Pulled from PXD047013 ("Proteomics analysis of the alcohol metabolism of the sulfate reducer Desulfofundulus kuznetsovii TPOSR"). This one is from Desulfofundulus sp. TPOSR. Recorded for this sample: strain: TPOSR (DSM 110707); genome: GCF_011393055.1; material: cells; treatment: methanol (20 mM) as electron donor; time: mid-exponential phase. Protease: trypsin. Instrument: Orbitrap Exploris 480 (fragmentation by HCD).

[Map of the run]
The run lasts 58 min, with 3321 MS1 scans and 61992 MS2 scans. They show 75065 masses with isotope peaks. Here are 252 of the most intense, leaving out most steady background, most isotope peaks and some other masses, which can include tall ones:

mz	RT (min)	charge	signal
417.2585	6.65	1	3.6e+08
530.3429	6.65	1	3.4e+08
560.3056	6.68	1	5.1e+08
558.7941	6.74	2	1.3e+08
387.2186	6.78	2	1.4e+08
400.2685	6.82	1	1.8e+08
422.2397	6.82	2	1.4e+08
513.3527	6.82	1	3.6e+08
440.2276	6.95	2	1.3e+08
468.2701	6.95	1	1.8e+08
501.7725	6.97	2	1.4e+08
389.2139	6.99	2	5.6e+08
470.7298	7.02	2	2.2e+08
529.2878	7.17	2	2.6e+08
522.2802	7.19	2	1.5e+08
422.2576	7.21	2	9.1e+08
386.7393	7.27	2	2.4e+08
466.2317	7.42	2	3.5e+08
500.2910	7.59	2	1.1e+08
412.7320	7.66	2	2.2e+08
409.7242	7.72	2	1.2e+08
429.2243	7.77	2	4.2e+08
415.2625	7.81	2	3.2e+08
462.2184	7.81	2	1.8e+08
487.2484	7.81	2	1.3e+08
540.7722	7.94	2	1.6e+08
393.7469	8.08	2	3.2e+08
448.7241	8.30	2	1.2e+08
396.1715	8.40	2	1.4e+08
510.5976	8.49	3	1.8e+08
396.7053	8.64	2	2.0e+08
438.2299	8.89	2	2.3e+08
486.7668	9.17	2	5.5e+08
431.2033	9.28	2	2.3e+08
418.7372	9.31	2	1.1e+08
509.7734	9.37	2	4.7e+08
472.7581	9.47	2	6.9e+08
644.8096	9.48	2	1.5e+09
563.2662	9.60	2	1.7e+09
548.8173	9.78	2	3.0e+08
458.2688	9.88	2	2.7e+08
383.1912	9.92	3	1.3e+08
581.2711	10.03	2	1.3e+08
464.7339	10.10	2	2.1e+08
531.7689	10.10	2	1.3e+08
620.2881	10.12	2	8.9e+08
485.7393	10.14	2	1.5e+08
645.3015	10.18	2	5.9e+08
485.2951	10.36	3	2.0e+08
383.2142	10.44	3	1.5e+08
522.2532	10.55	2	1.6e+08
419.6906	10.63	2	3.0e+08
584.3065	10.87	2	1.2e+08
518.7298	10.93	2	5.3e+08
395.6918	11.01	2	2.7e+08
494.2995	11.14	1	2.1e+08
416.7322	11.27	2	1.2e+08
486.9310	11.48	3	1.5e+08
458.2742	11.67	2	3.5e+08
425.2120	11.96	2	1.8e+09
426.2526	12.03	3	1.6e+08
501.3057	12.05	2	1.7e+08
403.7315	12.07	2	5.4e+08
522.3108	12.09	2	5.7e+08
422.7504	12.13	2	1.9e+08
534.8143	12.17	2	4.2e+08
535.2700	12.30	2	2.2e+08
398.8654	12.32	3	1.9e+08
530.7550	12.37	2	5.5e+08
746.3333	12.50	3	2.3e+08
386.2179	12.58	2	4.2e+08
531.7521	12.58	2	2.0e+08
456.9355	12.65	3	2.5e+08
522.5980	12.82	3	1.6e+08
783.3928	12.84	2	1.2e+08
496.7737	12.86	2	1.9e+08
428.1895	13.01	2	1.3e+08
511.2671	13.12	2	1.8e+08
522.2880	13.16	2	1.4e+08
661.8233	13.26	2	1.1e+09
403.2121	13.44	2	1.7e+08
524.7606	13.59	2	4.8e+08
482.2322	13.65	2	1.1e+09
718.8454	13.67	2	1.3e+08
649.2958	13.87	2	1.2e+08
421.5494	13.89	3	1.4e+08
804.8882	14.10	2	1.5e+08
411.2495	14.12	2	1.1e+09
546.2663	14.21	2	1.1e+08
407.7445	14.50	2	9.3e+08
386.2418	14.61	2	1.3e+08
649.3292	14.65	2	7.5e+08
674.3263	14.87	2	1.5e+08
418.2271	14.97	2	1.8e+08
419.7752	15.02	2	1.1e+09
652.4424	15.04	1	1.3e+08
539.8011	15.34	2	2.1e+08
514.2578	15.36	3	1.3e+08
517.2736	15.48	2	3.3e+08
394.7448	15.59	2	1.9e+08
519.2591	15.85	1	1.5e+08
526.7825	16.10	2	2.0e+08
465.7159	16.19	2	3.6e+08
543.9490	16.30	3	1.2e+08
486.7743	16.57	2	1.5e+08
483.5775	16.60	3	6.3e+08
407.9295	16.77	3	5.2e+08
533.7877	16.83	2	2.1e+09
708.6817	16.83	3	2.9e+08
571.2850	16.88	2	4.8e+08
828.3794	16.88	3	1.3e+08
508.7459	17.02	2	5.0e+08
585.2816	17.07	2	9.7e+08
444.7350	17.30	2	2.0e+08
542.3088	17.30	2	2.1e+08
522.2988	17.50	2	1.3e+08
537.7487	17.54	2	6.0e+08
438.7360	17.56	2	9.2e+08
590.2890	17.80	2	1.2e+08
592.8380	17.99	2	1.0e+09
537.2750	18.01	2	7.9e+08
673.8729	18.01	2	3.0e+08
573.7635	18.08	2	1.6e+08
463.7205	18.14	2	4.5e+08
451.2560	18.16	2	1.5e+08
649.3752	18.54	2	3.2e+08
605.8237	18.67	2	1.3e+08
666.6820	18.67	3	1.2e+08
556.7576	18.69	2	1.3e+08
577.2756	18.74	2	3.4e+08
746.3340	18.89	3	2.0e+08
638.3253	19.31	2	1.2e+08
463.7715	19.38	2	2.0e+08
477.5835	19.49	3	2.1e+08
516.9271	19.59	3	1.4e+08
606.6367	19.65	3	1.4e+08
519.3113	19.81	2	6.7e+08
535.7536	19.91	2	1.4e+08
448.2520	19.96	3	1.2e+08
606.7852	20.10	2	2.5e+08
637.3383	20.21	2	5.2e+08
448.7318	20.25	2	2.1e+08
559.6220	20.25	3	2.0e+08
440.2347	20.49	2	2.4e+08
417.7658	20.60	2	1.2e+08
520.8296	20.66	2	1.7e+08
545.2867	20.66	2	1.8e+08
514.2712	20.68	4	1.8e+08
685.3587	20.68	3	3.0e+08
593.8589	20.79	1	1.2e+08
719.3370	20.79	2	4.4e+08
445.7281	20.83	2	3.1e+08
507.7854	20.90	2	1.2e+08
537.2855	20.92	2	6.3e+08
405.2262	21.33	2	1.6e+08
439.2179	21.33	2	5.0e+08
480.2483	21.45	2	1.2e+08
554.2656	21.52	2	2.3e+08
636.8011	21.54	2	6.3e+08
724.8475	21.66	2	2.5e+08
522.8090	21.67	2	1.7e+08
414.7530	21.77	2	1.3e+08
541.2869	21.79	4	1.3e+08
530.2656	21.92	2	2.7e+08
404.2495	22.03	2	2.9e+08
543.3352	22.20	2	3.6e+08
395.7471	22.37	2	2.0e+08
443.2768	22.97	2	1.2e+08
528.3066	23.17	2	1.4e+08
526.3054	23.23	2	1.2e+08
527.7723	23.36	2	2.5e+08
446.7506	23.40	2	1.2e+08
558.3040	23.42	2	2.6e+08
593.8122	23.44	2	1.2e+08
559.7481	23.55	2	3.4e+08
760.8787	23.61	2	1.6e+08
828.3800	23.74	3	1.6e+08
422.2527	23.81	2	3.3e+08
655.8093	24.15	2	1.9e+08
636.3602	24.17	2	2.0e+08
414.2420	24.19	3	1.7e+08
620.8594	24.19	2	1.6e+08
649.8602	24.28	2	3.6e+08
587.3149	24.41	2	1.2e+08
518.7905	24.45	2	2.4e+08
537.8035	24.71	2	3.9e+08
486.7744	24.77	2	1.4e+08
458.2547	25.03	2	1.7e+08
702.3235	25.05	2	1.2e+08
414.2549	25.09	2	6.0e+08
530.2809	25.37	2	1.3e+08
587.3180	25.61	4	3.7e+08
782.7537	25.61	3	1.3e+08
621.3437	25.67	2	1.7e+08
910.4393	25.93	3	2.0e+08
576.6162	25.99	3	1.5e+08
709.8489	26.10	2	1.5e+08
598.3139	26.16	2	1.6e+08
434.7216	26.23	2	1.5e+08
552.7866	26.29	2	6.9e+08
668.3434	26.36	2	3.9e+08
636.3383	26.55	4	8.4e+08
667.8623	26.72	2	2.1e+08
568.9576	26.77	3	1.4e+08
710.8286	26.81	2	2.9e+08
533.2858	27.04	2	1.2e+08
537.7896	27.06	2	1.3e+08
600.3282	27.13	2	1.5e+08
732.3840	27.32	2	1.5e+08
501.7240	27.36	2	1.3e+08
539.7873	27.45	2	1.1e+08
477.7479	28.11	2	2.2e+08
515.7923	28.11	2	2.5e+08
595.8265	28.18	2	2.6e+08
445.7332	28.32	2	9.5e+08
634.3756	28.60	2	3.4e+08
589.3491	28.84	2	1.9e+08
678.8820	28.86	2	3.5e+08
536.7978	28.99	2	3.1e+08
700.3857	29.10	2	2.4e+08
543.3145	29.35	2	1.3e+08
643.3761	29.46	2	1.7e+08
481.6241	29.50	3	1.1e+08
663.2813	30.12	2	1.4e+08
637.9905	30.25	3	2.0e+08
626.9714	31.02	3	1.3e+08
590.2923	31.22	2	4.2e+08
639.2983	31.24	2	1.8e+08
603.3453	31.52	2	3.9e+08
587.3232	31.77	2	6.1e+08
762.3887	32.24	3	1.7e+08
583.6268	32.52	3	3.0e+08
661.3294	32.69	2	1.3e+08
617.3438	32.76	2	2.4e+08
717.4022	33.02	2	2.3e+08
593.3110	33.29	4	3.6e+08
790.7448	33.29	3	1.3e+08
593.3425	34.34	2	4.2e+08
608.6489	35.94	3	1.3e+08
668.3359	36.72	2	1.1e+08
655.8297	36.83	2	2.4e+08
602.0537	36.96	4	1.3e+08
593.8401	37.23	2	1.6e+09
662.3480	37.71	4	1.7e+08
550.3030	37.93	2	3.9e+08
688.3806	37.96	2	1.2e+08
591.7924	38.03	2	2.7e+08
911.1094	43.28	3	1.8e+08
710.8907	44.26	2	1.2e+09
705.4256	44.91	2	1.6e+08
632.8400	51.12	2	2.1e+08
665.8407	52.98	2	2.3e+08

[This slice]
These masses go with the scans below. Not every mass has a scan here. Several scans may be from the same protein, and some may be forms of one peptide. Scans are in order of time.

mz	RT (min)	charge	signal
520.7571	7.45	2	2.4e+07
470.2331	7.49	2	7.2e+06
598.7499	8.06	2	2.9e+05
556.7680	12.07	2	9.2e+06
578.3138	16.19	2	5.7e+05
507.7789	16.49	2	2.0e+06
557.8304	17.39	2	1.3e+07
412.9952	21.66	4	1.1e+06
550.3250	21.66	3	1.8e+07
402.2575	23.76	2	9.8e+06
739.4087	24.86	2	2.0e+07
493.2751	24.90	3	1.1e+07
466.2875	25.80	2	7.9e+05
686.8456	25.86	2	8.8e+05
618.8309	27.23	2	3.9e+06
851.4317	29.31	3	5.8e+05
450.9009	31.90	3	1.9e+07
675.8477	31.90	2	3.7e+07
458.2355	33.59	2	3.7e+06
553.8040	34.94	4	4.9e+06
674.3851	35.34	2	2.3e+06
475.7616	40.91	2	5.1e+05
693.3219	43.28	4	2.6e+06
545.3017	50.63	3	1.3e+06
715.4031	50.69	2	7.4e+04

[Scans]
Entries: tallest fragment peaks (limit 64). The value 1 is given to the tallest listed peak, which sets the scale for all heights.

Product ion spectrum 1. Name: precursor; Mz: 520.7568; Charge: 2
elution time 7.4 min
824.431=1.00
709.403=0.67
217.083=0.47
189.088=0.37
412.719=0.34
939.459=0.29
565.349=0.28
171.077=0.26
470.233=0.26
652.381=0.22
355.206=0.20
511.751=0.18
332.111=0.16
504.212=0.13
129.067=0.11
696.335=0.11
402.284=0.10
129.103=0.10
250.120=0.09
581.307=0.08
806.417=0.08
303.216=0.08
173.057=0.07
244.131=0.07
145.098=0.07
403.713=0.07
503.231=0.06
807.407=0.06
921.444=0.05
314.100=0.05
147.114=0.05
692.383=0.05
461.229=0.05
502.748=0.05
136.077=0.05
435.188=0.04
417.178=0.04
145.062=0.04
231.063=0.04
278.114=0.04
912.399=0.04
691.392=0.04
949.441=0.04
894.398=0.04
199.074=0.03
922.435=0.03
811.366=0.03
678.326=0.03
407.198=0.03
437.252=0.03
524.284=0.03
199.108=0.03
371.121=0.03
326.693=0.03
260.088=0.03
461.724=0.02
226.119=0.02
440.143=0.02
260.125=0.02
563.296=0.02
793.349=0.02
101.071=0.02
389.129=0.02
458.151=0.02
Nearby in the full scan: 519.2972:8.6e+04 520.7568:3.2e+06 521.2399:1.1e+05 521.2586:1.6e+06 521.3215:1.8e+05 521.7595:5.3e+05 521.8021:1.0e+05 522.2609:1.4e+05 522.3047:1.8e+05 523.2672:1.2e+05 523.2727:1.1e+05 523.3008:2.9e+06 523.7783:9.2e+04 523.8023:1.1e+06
Peak assignments: y1 at 147.114 | y2 at 303.216 | y3 at 402.284 | y4 at 565.349 | y5 at 652.381 | y5^2+ at 326.693 | y6 at 709.403 | y6^2+ at 355.206 | y7 at 824.431 | y7^2+ at 412.719 | y8 at 939.459 | y8^2+ at 470.233 | b2 at 217.083 | b3 at 332.111 | b4 at 389.129 | b8 at 894.398 | y1-H2O at 129.103 | y6-H2O at 691.392 | y7-H2O at 806.417 | y7-NH3 at 807.407 | y7-H2O^2+ at 403.713 | y8-H2O at 921.444 | y8-NH3 at 922.435 | y8-H2O^2+ at 461.229 | y8-NH3^2+ at 461.724 | b2-H2O at 199.074 | b3-H2O at 314.100 | b4-H2O at 371.121 | b5-H2O at 458.151 | a2 at 189.088 | parent-H2O^2+ at 511.751 | internal GS at 145.062 | internal DG at 173.057 | internal DD at 231.063 | internal DGS at 260.088 | Y immonium at 136.077
Peptide matches:
  TDDGSYVRK - firm, 99%
Source protein: Ferredoxin--NADP+ reductase (SAMN02745219_02205, A0A1M6I5J4, Desulfofundulus thermosubterraneus)

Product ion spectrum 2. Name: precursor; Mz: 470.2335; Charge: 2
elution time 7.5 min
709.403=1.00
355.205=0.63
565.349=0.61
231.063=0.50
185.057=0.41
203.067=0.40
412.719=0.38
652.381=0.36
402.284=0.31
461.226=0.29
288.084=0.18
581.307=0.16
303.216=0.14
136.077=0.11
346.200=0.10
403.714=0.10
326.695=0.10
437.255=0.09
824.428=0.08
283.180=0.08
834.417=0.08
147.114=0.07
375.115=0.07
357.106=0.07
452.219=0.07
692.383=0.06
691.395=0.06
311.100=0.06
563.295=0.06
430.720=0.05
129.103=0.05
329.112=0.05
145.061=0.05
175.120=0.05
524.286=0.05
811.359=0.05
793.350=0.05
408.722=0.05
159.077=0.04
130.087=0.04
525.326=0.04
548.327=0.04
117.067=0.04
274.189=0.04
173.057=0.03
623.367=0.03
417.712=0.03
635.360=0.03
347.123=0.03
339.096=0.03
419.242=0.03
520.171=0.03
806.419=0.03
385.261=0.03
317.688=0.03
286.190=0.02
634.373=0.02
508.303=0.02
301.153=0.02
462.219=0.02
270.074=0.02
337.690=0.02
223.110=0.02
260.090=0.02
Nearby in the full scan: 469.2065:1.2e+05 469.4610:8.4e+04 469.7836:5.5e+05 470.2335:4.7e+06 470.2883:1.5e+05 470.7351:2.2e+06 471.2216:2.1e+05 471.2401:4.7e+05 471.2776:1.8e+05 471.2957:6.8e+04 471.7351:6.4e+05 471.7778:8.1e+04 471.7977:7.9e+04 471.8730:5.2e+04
Relative to scan 1, the neutral mass is about 101.05 Da lighter. Recurring here: that scan's y3, y4, y5, y5^2+, y6, y6^2+, y7 and y7^2+. Shifted by that mass: that scan's b3 to 231.063 (b2 here), b4 to 288.084 (b3 here), b8 to 793.350 (b7 here).
Peak assignments: y1 at 147.114 | y2 at 303.216 | y3 at 402.284 | y4 at 565.349 | y4^2+ at 283.180 | y5 at 652.381 | y5^2+ at 326.695 | y6 at 709.403 | y6^2+ at 355.205 | y7 at 824.428 | y7^2+ at 412.719 | b2 at 231.063 | b3 at 288.084 | b4 at 375.115 | b7 at 793.350 | y1-H2O at 129.103 | y1-NH3 at 130.087 | y2-NH3 at 286.190 | y3-NH3 at 385.261 | y4-NH3 at 548.327 | y5-H2O at 634.373 | y5-NH3 at 635.360 | y5-H2O^2+ at 317.688 | y6-H2O at 691.395 | y6-NH3 at 692.383 | y6-H2O^2+ at 346.200 | y7-H2O at 806.419 | y7-H2O^2+ at 403.714 | b3-H2O at 270.074 | b4-H2O at 357.106 | b5-H2O at 520.171 | a2 at 203.067 | a3 at 260.090 | a4 at 347.123 | parent-H2O^2+ at 461.226 | internal GS-CO at 117.067 | internal GS at 145.061 | internal DG at 173.057 | internal YVR at 419.242 | Y immonium at 136.077
Peptide matches:
  DDGSYVRK - firm, 99%
Source protein: Ferredoxin--NADP+ reductase (SAMN02745219_02205, A0A1M6I5J4, Desulfofundulus thermosubterraneus)

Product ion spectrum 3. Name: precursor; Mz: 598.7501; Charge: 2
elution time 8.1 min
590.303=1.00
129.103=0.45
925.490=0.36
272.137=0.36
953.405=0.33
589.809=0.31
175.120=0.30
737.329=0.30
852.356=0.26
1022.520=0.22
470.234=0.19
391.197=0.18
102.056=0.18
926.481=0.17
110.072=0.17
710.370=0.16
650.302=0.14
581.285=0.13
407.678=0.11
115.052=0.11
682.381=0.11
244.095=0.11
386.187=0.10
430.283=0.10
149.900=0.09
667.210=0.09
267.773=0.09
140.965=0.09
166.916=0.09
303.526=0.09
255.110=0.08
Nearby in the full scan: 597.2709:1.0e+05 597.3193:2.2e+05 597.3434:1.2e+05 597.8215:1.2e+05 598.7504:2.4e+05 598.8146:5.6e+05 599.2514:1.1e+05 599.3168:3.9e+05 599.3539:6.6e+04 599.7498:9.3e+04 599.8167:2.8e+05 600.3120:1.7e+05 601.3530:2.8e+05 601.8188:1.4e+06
Peak assignments: y1 at 175.120 | y3 at 391.197 | y5 at 650.302 | y6 at 737.329 | y7 at 852.356 | y8 at 953.405 | b2 at 115.052 | b3 at 244.095 | E immonium at 102.056
Peptide matches:
  GGETDSMQESR - firm, 99%
Source protein: ATP-dependent protease ATPase subunit HslU (hslU, A0A1M6EY39, Desulfofundulus thermosubterraneus)

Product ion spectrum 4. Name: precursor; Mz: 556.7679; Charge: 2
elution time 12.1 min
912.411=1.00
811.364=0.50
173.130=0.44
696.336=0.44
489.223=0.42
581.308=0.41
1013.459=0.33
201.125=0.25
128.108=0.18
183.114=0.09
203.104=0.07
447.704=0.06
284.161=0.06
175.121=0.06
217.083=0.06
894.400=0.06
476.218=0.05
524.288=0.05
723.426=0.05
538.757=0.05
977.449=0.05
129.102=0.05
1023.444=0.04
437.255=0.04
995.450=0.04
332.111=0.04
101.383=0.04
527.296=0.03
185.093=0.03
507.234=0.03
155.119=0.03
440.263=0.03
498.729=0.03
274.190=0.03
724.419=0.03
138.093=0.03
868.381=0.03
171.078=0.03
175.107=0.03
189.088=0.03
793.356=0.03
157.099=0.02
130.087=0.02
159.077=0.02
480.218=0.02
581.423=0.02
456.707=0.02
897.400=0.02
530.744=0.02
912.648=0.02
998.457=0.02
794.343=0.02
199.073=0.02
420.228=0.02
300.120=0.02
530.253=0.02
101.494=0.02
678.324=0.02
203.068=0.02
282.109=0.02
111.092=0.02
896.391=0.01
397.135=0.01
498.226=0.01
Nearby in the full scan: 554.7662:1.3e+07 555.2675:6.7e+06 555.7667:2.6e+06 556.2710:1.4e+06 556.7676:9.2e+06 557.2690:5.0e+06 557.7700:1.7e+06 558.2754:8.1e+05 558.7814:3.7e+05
Peak assignments: y1 at 175.121 | y2 at 274.190 | y3 at 437.255 | y4 at 524.288 | y5 at 581.308 | y6 at 696.336 | y7 at 811.364 | y8 at 912.411 | y8^2+ at 456.707 | y9 at 1013.459 | y9^2+ at 507.234 | b2 at 201.125 | y3-NH3 at 420.228 | y6-H2O at 678.324 | y7-H2O at 793.356 | y7-NH3 at 794.343 | y8-H2O at 894.400 | y8-H2O^2+ at 447.704 | y9-H2O at 995.450 | y9-H2O^2+ at 498.226 | b2-H2O at 183.114 | b3-H2O at 284.161 | a2 at 173.130 | internal TT-H2O at 185.093 | internal TD-CO at 189.088 | internal TD-H2O at 199.073 | internal TT at 203.104 | internal TD at 217.083 | internal TDD at 332.111
Peptide matches:
  VTTDDGSYVR - firm, 99%
Source protein: Ferredoxin--NADP+ reductase (SAMN02745219_02205, A0A1M6I5J4, Desulfofundulus thermosubterraneus)

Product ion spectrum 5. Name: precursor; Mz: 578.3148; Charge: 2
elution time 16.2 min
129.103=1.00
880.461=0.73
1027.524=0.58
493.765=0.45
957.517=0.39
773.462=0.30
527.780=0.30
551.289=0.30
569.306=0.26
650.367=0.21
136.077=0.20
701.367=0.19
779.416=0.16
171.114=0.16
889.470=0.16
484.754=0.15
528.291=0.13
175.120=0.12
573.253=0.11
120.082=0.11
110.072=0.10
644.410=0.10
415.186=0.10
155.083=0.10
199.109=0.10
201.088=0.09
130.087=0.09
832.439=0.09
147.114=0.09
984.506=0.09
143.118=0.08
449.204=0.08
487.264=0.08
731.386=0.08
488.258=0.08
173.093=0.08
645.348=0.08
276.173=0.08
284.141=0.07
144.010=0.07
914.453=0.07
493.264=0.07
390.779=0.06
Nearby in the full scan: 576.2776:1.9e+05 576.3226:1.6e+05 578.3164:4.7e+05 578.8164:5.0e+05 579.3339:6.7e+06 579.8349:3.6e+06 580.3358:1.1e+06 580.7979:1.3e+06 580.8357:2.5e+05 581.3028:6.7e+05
Peak assignments: y1 at 175.120 | y5 at 551.289 | y6 at 650.367 | y7 at 779.416 | y8 at 880.461 | y9 at 1027.524 | b2 at 276.173 | b4-H2O at 488.258 | parent-H2O^2+ at 569.306 | internal EVGY at 449.204 | F immonium at 120.082 | Y immonium at 136.077
Peptide matches:
  KFTEVGYVGR - firm, 99%
Source protein: ATP-dependent protease ATPase subunit HslU (hslU, A0A1M6EY39, Desulfofundulus thermosubterraneus)

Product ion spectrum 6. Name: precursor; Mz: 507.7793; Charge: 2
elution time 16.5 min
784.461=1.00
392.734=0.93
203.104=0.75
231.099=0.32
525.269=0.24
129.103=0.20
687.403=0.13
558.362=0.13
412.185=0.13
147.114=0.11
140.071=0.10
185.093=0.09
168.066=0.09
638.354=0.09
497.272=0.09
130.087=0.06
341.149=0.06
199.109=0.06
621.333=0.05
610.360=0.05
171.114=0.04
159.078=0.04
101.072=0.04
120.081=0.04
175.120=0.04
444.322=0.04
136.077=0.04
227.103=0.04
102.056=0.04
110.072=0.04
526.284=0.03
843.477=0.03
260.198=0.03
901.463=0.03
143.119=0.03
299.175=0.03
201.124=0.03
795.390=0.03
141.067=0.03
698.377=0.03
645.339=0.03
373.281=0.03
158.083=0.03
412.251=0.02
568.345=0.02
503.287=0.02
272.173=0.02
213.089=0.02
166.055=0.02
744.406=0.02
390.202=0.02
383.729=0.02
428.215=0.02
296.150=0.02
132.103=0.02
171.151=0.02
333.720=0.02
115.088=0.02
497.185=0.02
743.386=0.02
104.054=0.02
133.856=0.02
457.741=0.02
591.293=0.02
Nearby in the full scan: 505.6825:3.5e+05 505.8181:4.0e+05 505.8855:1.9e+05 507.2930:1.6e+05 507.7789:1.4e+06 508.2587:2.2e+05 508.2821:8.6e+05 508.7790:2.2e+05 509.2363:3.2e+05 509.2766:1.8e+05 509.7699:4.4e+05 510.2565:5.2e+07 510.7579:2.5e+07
Peak assignments: y1 at 147.114 | y2 at 260.198 | y3 at 373.281 | y4 at 444.322 | y5 at 558.362 | y6 at 687.403 | y7 at 784.461 | y7^2+ at 392.734 | b2 at 231.099 | y1-H2O at 129.103 | y1-NH3 at 130.087 | y7-H2O^2+ at 383.729 | b2-H2O at 213.089 | a2 at 203.104 | internal EP-CO at 199.109 | internal EP at 227.103 | internal NAL at 299.175 | internal PEN at 341.149 | internal PENA at 412.185 | internal ENAL at 428.215 | internal PENAL at 525.269 | internal PENALI at 638.354 | E immonium at 102.056
Peptide matches:
  TEPENALIK - firm, 99%
Source protein: ATP-dependent protease ATPase subunit HslU (hslU, A0A1M6EY39, Desulfofundulus thermosubterraneus)

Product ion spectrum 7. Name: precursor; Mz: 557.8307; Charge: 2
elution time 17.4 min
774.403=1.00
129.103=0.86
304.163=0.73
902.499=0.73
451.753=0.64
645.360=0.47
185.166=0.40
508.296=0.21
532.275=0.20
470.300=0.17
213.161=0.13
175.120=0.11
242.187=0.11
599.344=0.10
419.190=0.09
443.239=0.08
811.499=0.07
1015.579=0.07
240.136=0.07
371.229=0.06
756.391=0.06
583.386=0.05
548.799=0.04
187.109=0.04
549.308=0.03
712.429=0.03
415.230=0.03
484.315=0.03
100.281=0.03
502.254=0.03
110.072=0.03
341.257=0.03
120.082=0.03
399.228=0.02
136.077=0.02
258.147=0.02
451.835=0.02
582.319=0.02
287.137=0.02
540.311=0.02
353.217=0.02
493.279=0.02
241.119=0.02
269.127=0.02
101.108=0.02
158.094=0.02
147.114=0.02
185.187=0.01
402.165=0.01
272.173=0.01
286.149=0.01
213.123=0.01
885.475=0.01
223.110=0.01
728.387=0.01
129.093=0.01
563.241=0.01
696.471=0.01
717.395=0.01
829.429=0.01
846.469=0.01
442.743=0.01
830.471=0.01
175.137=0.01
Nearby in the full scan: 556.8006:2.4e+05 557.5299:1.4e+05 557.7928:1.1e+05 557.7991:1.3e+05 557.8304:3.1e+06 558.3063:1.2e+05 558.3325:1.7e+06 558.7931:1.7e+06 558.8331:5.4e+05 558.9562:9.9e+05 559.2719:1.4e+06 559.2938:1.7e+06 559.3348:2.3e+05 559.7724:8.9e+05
Peak assignments: y1 at 175.120 | y2 at 304.163 | y5 at 645.360 | y6 at 774.403 | y7 at 902.499 | y7^2+ at 451.753 | y8 at 1015.579 | y8^2+ at 508.296 | b2 at 213.161 | b3 at 341.257 | b4 at 470.300 | b7 at 811.499 | y1-NH3 at 158.094 | y2-H2O at 286.149 | y2-NH3 at 287.137 | y6-H2O at 756.391 | y7-NH3 at 885.475 | y7-NH3^2+ at 443.239 | a2 at 185.166 | internal KE-H2O at 240.136 | internal LK at 242.187 | internal KE at 258.147 | internal LKE at 371.229 | K immonium at 101.108
Peptide matches:
  VLKEVIEER - fair, 65%
  VLKEIVEER - speculative, 35%
Two adjacent residues could be the other way round.
Source protein: a variant or close relative of Ferredoxin--NADP+ reductase (SAMN02745219_02205, A0A1M6I5J4, Desulfofundulus thermosubterraneus), if the peptide is right

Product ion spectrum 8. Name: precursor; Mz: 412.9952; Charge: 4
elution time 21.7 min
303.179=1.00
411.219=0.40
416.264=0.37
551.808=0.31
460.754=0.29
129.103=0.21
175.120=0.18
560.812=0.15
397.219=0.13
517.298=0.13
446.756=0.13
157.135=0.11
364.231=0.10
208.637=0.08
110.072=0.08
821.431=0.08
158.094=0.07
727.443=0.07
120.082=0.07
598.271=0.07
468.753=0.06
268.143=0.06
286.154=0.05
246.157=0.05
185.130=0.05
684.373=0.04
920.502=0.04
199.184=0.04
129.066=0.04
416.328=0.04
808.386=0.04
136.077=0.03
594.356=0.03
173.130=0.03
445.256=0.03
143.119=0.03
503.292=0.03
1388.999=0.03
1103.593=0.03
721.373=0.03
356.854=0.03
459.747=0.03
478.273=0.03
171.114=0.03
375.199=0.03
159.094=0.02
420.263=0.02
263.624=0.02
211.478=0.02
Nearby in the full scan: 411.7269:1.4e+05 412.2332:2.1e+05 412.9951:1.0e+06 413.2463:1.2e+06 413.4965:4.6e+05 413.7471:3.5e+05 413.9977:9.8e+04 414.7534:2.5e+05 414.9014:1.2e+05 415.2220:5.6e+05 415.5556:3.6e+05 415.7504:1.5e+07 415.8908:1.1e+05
Peak assignments: y1 at 175.120 | y2 at 246.157 | y3 at 303.179 | y4 at 416.264 | y4^2+ at 208.637 | b2 at 185.130 | b7 at 684.373 | b8 at 821.431 | b8^2+ at 411.219 | b9 at 920.502 | b9^2+ at 460.754 | b10^2+ at 517.298 | b11^2+ at 560.812 | y1-NH3 at 158.094 | y3-NH3 at 286.154 | b11-NH3 at 1103.593 | b11-H2O^2+ at 551.808 | a2 at 157.135 | internal AG at 129.066 | internal IG-CO at 143.119 | internal IG at 171.114 | H immonium at 110.072
Peptide matches:
  ALKEAGNHVISIIGAR - firm, 99%
Source protein: Ferredoxin--NADP+ reductase (SAMN02745219_02205, A0A1M6I5J4, Desulfofundulus thermosubterraneus)

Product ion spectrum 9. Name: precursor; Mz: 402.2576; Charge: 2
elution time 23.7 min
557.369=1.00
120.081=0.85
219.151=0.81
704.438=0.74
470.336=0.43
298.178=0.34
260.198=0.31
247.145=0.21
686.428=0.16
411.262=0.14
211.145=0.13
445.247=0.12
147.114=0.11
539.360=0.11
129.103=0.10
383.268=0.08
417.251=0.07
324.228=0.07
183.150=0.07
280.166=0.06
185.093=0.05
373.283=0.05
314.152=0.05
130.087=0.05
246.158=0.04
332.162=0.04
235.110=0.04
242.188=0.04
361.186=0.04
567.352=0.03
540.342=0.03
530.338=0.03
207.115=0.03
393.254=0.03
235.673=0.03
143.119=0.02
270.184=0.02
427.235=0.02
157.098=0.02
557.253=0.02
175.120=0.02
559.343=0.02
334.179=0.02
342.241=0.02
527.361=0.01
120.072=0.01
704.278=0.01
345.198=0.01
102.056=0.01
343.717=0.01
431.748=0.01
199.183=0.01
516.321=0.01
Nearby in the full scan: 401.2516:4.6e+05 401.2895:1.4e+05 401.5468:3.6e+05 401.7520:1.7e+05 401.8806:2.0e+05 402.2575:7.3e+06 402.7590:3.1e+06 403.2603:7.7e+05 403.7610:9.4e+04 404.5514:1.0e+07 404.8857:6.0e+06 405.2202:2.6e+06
Peak assignments: y1 at 147.114 | y2 at 260.198 | y3 at 373.283 | y4 at 470.336 | y4^2+ at 235.673 | y5 at 557.369 | y6 at 704.438 | b2 at 247.145 | b3 at 334.179 | y1-H2O at 129.103 | y1-NH3 at 130.087 | y2-H2O at 242.188 | y5-H2O at 539.360 | y5-NH3 at 540.342 | y5-H2O^2+ at 270.184 | y6-H2O at 686.428 | y6-H2O^2+ at 343.717 | a2 at 219.151 | parent-H2O^2+ at 393.254 | internal SP-CO at 157.098 | internal PI-CO at 183.150 | internal SP at 185.093 | internal FS-CO at 207.115 | internal PI at 211.145 | internal FS at 235.110 | internal SPI-H2O at 280.166 | internal SPI at 298.178 | internal FSP-H2O at 314.152 | internal PII at 324.228 | internal FSP at 332.162 | internal SPII at 411.262 | internal FSPI at 445.247 | F immonium at 120.081
Peptide matches:
  VFSPIIK - firm, 99%
Source protein: Ferredoxin--NADP+ reductase (SAMN02745219_02205, A0A1M6I5J4, Desulfofundulus thermosubterraneus)

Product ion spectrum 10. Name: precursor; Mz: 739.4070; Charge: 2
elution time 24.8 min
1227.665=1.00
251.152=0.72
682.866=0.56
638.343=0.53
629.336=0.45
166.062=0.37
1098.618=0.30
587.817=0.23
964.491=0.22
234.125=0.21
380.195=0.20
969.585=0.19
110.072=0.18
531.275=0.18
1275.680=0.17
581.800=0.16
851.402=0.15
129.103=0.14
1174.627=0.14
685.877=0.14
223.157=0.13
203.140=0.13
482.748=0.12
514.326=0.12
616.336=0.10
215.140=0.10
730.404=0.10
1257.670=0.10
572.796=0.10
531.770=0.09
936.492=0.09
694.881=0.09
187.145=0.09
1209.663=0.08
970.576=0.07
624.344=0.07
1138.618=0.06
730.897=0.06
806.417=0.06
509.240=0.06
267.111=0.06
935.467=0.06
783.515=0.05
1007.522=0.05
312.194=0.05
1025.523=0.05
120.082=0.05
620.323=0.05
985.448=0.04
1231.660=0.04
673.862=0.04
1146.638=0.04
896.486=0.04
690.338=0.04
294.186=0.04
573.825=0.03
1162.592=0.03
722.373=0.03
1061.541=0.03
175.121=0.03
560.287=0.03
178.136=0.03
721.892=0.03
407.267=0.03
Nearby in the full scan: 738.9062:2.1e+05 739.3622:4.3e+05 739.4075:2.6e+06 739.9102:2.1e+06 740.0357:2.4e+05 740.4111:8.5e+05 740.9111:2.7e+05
Peak assignments: y2 at 203.140 | y5 at 514.326 | y7 at 783.515 | y9 at 969.585 | y10 at 1098.618 | y11 at 1227.665 | y12^2+ at 682.866 | b2 at 251.152 | b3 at 380.195 | b4 at 509.240 | b7 at 851.402 | b8 at 964.491 | b8^2+ at 482.748 | b9 at 1061.541 | b9^2+ at 531.275 | b10 at 1174.627 | b10^2+ at 587.817 | b11 at 1275.680 | b11^2+ at 638.343 | b12^2+ at 694.881 | y11-H2O at 1209.663 | y12-H2O^2+ at 673.862 | b11-H2O at 1257.670 | b11-H2O^2+ at 629.336 | b12-H2O^2+ at 685.877 | a2 at 223.157 | a8 at 936.492 | a10 at 1146.638 | parent-H2O^2+ at 730.404 | parent-NH3^2+ at 730.897 | internal LT-CO at 187.145 | internal LT at 215.140 | internal HE at 267.111 | internal PLT at 312.194 | H immonium at 110.072
Peptide matches:
  IHEEGERIPLTIA - firm, 99%
Source protein: Ferredoxin--NADP+ reductase (SAMN02745219_02205, A0A1M6I5J4, Desulfofundulus thermosubterraneus)

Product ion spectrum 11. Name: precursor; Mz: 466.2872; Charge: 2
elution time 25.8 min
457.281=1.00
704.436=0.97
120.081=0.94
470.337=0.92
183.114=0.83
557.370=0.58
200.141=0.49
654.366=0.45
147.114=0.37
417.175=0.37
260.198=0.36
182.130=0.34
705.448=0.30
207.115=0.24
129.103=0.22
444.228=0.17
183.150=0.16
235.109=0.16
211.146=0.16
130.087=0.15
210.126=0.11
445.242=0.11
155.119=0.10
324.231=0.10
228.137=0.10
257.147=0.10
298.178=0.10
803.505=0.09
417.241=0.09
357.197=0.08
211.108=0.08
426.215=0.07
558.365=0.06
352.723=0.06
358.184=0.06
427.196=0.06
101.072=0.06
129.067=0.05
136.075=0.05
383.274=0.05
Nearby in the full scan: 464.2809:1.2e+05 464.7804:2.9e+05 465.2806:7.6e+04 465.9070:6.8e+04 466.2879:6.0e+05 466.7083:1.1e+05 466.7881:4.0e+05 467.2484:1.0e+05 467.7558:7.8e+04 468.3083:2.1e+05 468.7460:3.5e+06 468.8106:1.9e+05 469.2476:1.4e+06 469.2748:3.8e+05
Against scan 9, the neutral mass is about 128.06 Da heavier. Shared peaks include that scan's y1, y2, y4, y5 and y6.
Peak assignments: y1 at 147.114 | y2 at 260.198 | y4 at 470.337 | y5 at 557.370 | y6 at 704.436 | y6^2+ at 352.723 | y7 at 803.505 | b2 at 228.137 | y1-H2O at 129.103 | y1-NH3 at 130.087 | b2-H2O at 210.126 | b2-NH3 at 211.108 | b3-H2O at 357.197 | b4-H2O at 444.228 | b6-H2O at 654.366 | a1 at 101.072 | a2 at 200.141 | parent-H2O^2+ at 457.281 | internal PI-CO at 183.150 | internal FS-CO at 207.115 | internal PI at 211.146 | internal FS at 235.109 | internal SPI at 298.178 | internal PII at 324.231 | F immonium at 120.081
Peptide matches:
  QVFSPIIK - firm, 99%
Source protein: Ferredoxin--NADP+ reductase (SAMN02745219_02205, A0A1M6I5J4, Desulfofundulus thermosubterraneus)

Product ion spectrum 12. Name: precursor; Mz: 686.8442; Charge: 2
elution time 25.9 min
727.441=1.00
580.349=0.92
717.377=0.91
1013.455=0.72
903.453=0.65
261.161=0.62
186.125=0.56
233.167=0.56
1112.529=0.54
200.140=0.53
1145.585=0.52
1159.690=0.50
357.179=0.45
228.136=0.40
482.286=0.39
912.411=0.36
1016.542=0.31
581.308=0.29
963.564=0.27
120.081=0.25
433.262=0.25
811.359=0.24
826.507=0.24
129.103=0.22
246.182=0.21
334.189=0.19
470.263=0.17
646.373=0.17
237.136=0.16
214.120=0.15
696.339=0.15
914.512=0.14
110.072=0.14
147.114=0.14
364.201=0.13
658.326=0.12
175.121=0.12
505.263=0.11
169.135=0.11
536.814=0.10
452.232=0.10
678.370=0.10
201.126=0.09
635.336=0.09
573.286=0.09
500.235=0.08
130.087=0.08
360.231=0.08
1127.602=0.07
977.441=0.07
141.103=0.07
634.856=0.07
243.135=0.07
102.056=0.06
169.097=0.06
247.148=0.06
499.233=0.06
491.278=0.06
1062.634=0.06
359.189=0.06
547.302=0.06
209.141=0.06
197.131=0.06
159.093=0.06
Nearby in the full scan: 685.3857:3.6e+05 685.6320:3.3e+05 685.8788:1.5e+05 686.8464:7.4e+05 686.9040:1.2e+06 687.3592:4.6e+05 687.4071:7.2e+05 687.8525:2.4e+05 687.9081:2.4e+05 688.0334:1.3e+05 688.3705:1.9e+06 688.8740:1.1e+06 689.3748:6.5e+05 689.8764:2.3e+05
Relative to scan 4, the neutral mass is about 260.15 Da heavier. Shared peaks include scan 4's y1, y5, y6, y7, y8 and y9.
Peak assignments: y1 at 175.121 | y5 at 581.308 | y6 at 696.339 | y7 at 811.359 | y8 at 912.411 | y9 at 1013.455 | y10 at 1112.529 | b2 at 261.161 | b3 at 360.231 | a2 at 233.167 | F immonium at 120.081
Peptide matches:
  LFVTTDDGSYVR - firm, 99%
Source protein: Ferredoxin--NADP+ reductase (SAMN02745219_02205, A0A1M6I5J4, Desulfofundulus thermosubterraneus)

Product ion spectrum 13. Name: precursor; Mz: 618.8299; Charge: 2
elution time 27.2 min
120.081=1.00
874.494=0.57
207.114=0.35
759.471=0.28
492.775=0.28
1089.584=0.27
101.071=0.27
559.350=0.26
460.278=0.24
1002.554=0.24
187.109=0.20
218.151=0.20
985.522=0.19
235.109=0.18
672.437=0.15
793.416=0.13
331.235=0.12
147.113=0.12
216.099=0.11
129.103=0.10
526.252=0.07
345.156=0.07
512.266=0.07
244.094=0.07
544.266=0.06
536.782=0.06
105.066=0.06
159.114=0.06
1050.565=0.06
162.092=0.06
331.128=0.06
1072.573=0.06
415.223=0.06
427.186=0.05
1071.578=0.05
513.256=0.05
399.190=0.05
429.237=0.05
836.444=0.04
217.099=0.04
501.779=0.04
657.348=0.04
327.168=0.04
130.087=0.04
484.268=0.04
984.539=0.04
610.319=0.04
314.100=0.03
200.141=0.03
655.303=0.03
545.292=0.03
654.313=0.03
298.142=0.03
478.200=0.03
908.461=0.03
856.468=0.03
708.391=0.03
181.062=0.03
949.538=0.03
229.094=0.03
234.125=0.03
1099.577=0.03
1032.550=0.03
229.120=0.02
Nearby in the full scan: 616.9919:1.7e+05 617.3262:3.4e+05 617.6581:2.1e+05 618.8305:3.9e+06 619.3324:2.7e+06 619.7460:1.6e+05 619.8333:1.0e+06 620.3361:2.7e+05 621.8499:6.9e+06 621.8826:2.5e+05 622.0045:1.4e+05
Peak assignments: y1 at 147.113 | y2 at 218.151 | y3 at 331.235 | y4 at 460.278 | y5 at 559.350 | y6 at 672.437 | y7 at 759.471 | y8 at 874.494 | y9 at 1002.554 | y9^2+ at 501.779 | y10 at 1089.584 | y10^2+ at 545.292 | b2 at 235.109 | b4 at 478.200 | y1-H2O at 129.103 | y1-NH3 at 130.087 | y2-H2O at 200.141 | y8-NH3^2+ at 429.237 | y9-H2O at 984.539 | y9-NH3 at 985.522 | y9-H2O^2+ at 492.775 | y10-H2O at 1071.578 | y10-NH3^2+ at 536.782 | b2-H2O at 217.099 | b3-H2O at 345.156 | a2 at 207.114 | parent-NH3^2+ at 610.319 | internal SQ at 216.099 | internal VE at 229.120 | internal QD at 244.094 | internal SQD at 331.128 | internal DSLV at 415.223 | Q immonium at 101.071 | F immonium at 120.081 | y10-H2O 13C at 1072.573
Peptide matches:
  FSQDSLVEIAK - firm, 99%
Source protein: ATP-dependent protease ATPase subunit HslU (hslU, A0A1M6EY39, Desulfofundulus thermosubterraneus)

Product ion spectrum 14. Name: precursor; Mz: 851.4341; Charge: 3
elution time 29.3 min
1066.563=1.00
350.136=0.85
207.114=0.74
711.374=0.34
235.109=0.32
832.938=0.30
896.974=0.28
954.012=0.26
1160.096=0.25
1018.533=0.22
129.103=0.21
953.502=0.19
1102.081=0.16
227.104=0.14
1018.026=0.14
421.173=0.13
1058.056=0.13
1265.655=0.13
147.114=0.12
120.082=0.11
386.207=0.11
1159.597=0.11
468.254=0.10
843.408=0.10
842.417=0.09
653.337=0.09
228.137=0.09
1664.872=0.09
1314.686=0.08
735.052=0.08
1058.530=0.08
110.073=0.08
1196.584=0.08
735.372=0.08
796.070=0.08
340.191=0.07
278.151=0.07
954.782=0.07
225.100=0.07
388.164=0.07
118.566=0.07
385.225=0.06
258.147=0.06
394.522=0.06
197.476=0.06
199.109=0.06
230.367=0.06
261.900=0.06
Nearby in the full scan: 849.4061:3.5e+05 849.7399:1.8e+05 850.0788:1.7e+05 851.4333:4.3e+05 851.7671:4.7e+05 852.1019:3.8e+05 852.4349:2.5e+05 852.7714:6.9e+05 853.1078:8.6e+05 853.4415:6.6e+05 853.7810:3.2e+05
Peak assignments: y1 at 147.114 | y10 at 1265.655 | y14 at 1664.872 | y14^2+ at 832.938 | y15^2+ at 896.974 | y16^2+ at 953.502 | y17^2+ at 1018.026 | y18^2+ at 1066.563 | y19^2+ at 1102.081 | y19^3+ at 735.052 | y20^2+ at 1159.597 | b2 at 235.109 | b3 at 350.136 | b4 at 421.173 | y1-H2O at 129.103 | y2-NH3 at 258.147 | y3-H2O at 385.225 | y3-NH3 at 386.207 | y18-NH3^2+ at 1058.056 | a2 at 207.114 | internal PE-CO at 199.109 | internal PE at 227.104 | internal VQ at 228.137 | internal PEL at 340.191 | F immonium at 120.082 | y16^2+ 13C at 954.012 | y17^2+ 13C at 1018.533 | y20^2+ 13C at 1160.096
Peptide matches:
  SFDAPELQGQTITIDRDYVQQK - good, 90%
Source protein: ATP-dependent protease ATPase subunit HslU (hslU, A0A1M6EY39, Desulfofundulus thermosubterraneus)

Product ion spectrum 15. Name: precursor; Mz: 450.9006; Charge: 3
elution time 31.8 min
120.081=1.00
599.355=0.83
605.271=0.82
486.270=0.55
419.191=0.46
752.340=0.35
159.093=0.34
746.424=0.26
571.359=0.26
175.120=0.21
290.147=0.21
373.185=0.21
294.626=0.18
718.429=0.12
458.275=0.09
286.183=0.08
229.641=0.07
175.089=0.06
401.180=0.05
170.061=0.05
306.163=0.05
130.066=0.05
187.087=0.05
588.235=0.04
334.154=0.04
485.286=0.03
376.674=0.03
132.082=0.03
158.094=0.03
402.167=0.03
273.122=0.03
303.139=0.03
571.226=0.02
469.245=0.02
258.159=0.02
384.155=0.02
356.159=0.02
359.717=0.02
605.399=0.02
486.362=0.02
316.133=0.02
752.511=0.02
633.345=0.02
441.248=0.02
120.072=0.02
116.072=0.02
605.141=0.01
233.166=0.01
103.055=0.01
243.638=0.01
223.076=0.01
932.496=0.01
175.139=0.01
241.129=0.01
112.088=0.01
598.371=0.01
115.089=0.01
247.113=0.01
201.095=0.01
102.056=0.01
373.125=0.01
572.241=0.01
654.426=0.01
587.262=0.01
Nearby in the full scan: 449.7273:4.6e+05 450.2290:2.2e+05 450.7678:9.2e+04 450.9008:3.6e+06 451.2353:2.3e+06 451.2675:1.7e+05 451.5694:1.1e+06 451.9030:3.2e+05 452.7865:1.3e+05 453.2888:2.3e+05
Peak assignments: y1 at 175.120 | y2 at 290.147 | y3 at 419.191 | y4 at 605.271 | y4^2+ at 303.139 | y5 at 752.340 | y5^2+ at 376.674 | b2 at 258.159 | b3 at 373.185 | b4 at 486.270 | b4^2+ at 243.638 | b5 at 599.355 | b6 at 746.424 | b7 at 932.496 | y1-NH3 at 158.094 | y2-NH3 at 273.122 | y3-H2O at 401.180 | y3-NH3 at 402.167 | y3-H2O^2+ at 201.095 | y4-H2O at 587.262 | y4-NH3^2+ at 294.626 | b2-NH3 at 241.129 | b3-NH3 at 356.159 | b4-NH3 at 469.245 | a4 at 458.275 | a5 at 571.359 | a6 at 718.429 | internal FW-CO at 306.163 | internal WE at 316.133 | internal FW at 334.154 | E immonium at 102.056 | R-NH3 immonium at 112.088 | F immonium at 120.081 | W immonium at 159.093
Peptide matches:
  TRDLLFWEDR - firm, 99%
Source protein: Ferredoxin--NADP+ reductase (SAMN02745219_02205, A0A1M6I5J4, Desulfofundulus thermosubterraneus)

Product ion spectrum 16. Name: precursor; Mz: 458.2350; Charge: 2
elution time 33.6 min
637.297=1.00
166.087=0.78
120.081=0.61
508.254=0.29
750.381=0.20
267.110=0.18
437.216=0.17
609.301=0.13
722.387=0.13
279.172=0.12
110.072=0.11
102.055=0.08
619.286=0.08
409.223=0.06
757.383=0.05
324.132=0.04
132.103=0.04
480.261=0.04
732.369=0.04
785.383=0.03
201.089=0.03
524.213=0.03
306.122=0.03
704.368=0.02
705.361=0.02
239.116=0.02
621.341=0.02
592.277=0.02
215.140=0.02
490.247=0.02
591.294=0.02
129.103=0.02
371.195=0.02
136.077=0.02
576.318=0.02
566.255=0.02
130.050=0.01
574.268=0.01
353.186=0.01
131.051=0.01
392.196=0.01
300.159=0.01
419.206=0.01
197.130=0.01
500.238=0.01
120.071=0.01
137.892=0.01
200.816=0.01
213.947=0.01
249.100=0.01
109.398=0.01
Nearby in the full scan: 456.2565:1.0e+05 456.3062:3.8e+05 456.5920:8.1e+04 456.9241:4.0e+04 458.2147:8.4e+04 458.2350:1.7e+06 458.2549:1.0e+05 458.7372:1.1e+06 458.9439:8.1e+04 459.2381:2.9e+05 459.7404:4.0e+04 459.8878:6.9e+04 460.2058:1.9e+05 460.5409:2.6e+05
Peak assignments: y1 at 166.087 | y2 at 279.172 | b2 at 201.089 | b5 at 524.213 | b6 at 637.297 | b7 at 750.381 | b6-H2O at 619.286 | b7-H2O at 732.369 | a6 at 609.301 | a7 at 722.387 | internal EH-CO at 239.116 | internal EH-H2O at 249.100 | internal EH at 267.110 | internal EHG-H2O at 306.122 | internal EHG at 324.132 | internal EHGI at 437.216 | E immonium at 102.055 | H immonium at 110.072 | F immonium at 120.081
Peptide matches:
  AEEHGIIF - good, 90%
Source protein: ATP-dependent protease ATPase subunit HslU (hslU, A0A1M6EY39, Desulfofundulus thermosubterraneus)

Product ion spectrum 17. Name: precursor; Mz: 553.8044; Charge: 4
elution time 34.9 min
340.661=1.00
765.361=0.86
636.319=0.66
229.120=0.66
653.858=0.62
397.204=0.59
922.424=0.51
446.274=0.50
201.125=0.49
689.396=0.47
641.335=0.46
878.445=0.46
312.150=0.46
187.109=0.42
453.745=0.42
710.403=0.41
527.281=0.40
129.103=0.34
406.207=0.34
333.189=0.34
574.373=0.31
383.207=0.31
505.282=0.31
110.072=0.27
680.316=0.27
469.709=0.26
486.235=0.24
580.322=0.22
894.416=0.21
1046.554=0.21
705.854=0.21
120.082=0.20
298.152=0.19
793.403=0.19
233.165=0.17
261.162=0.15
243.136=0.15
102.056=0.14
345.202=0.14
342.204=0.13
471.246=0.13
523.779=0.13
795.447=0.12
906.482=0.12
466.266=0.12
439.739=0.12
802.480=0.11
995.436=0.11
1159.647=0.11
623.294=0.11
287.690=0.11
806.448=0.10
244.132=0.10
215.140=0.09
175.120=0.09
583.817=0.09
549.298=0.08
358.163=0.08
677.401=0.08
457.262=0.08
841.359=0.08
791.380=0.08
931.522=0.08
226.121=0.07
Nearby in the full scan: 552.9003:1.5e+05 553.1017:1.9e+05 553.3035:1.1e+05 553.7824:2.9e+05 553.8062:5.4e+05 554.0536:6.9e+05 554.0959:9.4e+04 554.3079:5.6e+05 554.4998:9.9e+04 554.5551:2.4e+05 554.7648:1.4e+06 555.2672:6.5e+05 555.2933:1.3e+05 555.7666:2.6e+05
Peak assignments: y1 at 175.120 | y3 at 333.189 | y4 at 446.274 | y5 at 574.373 | y5^2+ at 287.690 | y6 at 689.396 | y6^2+ at 345.202 | y7 at 802.480 | y8 at 931.522 | y8^2+ at 466.266 | y9 at 1046.554 | y9^2+ at 523.779 | y10 at 1159.647 | y10^2+ at 580.322 | y11^2+ at 653.858 | y12^2+ at 710.403 | y14^2+ at 795.447 | b4 at 486.235 | b5 at 623.294 | b5^2+ at 312.150 | b6 at 680.316 | b6^2+ at 340.661 | b7 at 793.403 | b7^2+ at 397.204 | b8 at 906.482 | b8^2+ at 453.745 | b9^2+ at 527.281 | b10^2+ at 583.817 | b11^2+ at 641.335 | b12^2+ at 705.854 | y8-H2O^2+ at 457.262 | parent-H2O^4+ at 549.298 | internal LD-CO at 201.125 | internal EI-CO at 215.140 | internal LD at 229.120 | internal IF-CO at 233.165 | internal EI at 243.136 | internal DK at 244.132 | internal IF at 261.162 | internal LDE at 358.163 | internal LDEI at 471.246 | E immonium at 102.056 | H immonium at 110.072 | F immonium at 120.082
Peptide matches:
  RAEEHGIIFLDEIDKIASR - firm, 99%
Source protein: ATP-dependent protease ATPase subunit HslU (hslU, A0A1M6EY39, Desulfofundulus thermosubterraneus)

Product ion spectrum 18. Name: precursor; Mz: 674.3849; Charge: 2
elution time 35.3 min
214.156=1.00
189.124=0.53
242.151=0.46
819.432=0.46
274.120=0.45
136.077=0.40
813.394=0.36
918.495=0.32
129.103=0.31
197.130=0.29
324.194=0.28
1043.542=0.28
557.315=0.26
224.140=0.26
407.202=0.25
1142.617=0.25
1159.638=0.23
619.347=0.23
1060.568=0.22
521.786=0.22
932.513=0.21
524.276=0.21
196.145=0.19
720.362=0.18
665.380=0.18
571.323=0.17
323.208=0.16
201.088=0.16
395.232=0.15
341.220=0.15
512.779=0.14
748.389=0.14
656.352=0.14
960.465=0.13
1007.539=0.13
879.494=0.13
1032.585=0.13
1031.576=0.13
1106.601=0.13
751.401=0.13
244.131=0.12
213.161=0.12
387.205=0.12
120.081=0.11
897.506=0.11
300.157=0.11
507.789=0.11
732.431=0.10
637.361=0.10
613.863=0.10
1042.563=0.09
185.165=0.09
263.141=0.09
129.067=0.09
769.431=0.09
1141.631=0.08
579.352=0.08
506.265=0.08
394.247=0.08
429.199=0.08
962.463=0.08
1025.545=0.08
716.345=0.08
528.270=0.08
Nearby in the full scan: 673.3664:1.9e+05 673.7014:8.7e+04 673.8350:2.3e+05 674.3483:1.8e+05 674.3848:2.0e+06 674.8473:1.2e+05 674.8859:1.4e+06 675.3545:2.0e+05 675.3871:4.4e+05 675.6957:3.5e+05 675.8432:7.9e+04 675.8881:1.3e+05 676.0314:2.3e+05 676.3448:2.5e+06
Peak assignments: y2 at 189.124 | y5 at 579.352 | y9 at 1007.539 | y10 at 1106.601 | b2 at 242.151 | b3 at 341.220 | b8 at 897.506 | b9 at 1060.568 | b10 at 1159.638 | y8-H2O at 918.495 | b2-H2O at 224.140 | b3-H2O at 323.208 | b3-NH3 at 324.194 | b4-H2O at 394.247 | b4-NH3 at 395.232 | b5-NH3 at 524.276 | b6-NH3 at 637.361 | b7-H2O at 751.401 | b8-H2O at 879.494 | b9-H2O at 1042.563 | b9-NH3 at 1043.542 | b9-H2O^2+ at 521.786 | b10-H2O at 1141.631 | b10-NH3 at 1142.617 | b10-H2O^2+ at 571.323 | a2 at 214.156 | parent-H2O^2+ at 665.380 | internal IV-CO at 185.165 | internal AE at 201.088 | internal IV at 213.161 | internal DK at 244.131 | internal YV at 263.141 | internal VAE at 300.157 | internal AELD at 429.199 | internal DKYV at 506.265 | Y immonium at 136.077
Peptide matches:
  QIVAELDKYVIG - firm, 99%
Source protein: ATP-dependent protease ATPase subunit HslU (hslU, A0A1M6EY39, Desulfofundulus thermosubterraneus)

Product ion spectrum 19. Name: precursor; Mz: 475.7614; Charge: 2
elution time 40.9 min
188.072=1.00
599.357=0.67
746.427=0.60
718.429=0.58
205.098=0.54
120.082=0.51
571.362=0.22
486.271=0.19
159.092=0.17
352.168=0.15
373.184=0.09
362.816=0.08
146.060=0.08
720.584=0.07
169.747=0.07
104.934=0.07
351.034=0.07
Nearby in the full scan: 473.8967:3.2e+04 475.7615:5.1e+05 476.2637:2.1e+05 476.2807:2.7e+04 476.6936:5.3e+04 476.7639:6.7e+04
Compared with scan 15, this peptide measures about 400.17 Da lighter. Shared peaks include that scan's b3, b4, b5 and b6. Moved by the same mass: scan 15's y4 to 205.098 (y1 here), y5 to 352.168 (y2 here).
Peak assignments: y1 at 205.098 | y2 at 352.168 | b3 at 373.184 | b4 at 486.271 | b5 at 599.357 | b6 at 746.427 | a5 at 571.362 | a6 at 718.429 | F immonium at 120.082 | W immonium at 159.092
Peptide matches:
  TRDLLFW - firm, 98%
Source protein: Ferredoxin--NADP+ reductase (SAMN02745219_02205, A0A1M6I5J4, Desulfofundulus thermosubterraneus)

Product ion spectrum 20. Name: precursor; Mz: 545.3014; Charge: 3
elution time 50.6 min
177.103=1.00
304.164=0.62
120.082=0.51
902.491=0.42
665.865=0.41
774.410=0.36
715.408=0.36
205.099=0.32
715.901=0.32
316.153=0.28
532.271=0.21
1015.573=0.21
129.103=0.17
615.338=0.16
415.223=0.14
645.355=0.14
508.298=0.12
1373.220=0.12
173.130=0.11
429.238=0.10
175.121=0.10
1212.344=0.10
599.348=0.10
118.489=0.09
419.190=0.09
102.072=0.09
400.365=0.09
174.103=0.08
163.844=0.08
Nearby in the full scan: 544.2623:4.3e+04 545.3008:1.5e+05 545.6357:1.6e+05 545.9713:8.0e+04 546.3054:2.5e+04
Peak assignments: y1 at 175.121 | y5 at 645.355 | y6 at 774.410 | y7 at 902.491 | y8 at 1015.573 | y8^2+ at 508.298 | y10^2+ at 615.338 | y12^2+ at 715.408 | b2 at 205.099 | b3 at 304.164 | b12^2+ at 665.865 | a2 at 177.103 | F immonium at 120.082
Peptide matches:
  GFVTDVLKEVIEER - firm, 98%
Source protein: a variant or close relative of Ferredoxin--NADP+ reductase (SAMN02745219_02205, A0A1M6I5J4, Desulfofundulus thermosubterraneus)

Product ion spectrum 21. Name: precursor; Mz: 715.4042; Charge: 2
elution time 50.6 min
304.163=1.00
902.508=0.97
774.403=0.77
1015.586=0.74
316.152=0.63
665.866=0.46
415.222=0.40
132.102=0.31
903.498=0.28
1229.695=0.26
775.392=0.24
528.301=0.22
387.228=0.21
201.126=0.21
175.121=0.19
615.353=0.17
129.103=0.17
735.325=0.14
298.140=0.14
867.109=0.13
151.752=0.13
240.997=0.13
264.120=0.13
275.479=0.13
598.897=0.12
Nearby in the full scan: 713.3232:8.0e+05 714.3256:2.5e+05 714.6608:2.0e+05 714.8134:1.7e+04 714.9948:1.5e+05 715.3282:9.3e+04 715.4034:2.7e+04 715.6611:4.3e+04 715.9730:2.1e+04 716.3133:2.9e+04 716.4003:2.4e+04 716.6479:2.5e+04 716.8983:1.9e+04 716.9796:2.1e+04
Relative to scan 20, the neutral mass is about 204.09 Da lighter. Shared peaks include that scan's y1, y6, y7, y8 and y10^2+.
Peak assignments: y1 at 175.121 | y2 at 304.163 | y6 at 774.403 | y7 at 902.508 | y8 at 1015.586 | y10 at 1229.695 | y10^2+ at 615.353 | y11^2+ at 665.866 | b2 at 201.126 | b3 at 316.152 | b4 at 415.222 | b5 at 528.301 | b3-H2O at 298.140 | a4 at 387.228
Peptide matches:
  VTDVLKEVIEER - firm, 99%
Source protein: a variant or close relative of Ferredoxin--NADP+ reductase (SAMN02745219_02205, A0A1M6I5J4, Desulfofundulus thermosubterraneus)

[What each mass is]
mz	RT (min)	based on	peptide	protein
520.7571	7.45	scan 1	TDDGSYVRK	Ferredoxin--NADP+ reductase (A0A1M6I5J4)
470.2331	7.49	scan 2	DDGSYVRK	Ferredoxin--NADP+ reductase (A0A1M6I5J4)
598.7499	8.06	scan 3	GGETDSMQESR	hslU
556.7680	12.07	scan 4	VTTDDGSYVR	Ferredoxin--NADP+ reductase (A0A1M6I5J4)
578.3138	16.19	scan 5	KFTEVGYVGR	hslU
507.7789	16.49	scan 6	TEPENALIK	hslU
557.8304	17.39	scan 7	VLKEVIEER (uncertain)	a variant or close relative of Ferredoxin--NADP+ reductase (A0A1M6I5J4), if the peptide is right
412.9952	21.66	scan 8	ALKEAGNHVISIIGAR	Ferredoxin--NADP+ reductase (A0A1M6I5J4)
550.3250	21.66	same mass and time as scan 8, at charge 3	ALKEAGNHVISIIGAR	Ferredoxin--NADP+ reductase (A0A1M6I5J4)
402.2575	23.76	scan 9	VFSPIIK	Ferredoxin--NADP+ reductase (A0A1M6I5J4)
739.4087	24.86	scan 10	IHEEGERIPLTIA	Ferredoxin--NADP+ reductase (A0A1M6I5J4)
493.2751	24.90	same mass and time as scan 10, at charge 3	IHEEGERIPLTIA	Ferredoxin--NADP+ reductase (A0A1M6I5J4)
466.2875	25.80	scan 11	QVFSPIIK	Ferredoxin--NADP+ reductase (A0A1M6I5J4)
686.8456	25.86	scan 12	LFVTTDDGSYVR	Ferredoxin--NADP+ reductase (A0A1M6I5J4)
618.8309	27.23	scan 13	FSQDSLVEIAK	hslU
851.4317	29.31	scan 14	SFDAPELQGQTITIDRDYVQQK	hslU
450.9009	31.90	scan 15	TRDLLFWEDR	Ferredoxin--NADP+ reductase (A0A1M6I5J4)
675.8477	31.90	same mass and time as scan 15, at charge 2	TRDLLFWEDR	Ferredoxin--NADP+ reductase (A0A1M6I5J4)
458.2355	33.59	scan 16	AEEHGIIF	hslU
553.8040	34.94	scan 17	RAEEHGIIFLDEIDKIASR	hslU
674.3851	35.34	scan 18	QIVAELDKYVIG	hslU
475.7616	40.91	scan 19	TRDLLFW	Ferredoxin--NADP+ reductase (A0A1M6I5J4)
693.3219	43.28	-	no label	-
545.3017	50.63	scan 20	GFVTDVLKEVIEER	a variant or close relative of Ferredoxin--NADP+ reductase (A0A1M6I5J4)
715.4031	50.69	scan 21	VTDVLKEVIEER	a variant or close relative of Ferredoxin--NADP+ reductase (A0A1M6I5J4)

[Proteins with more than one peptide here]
- Scans 1, 2, 4, 8, 9, 10, 11, 12, 15, 19, 20 and 21: 12 peptides of Ferredoxin--NADP+ reductase (SAMN02745219_02205, A0A1M6I5J4, Desulfofundulus thermosubterraneus) or of its close relatives. Scan 7 may belong here too.
- Scans 3, 5, 6, 13, 14, 16, 17 and 18: 8 peptides of ATP-dependent protease ATPase subunit HslU (hslU, A0A1M6EY39, Desulfofundulus thermosubterraneus). These scans cover residues 8-19, 85-94, 163-173, 272-290, 371-379, 394-404 and 433-454 of its 469 residues.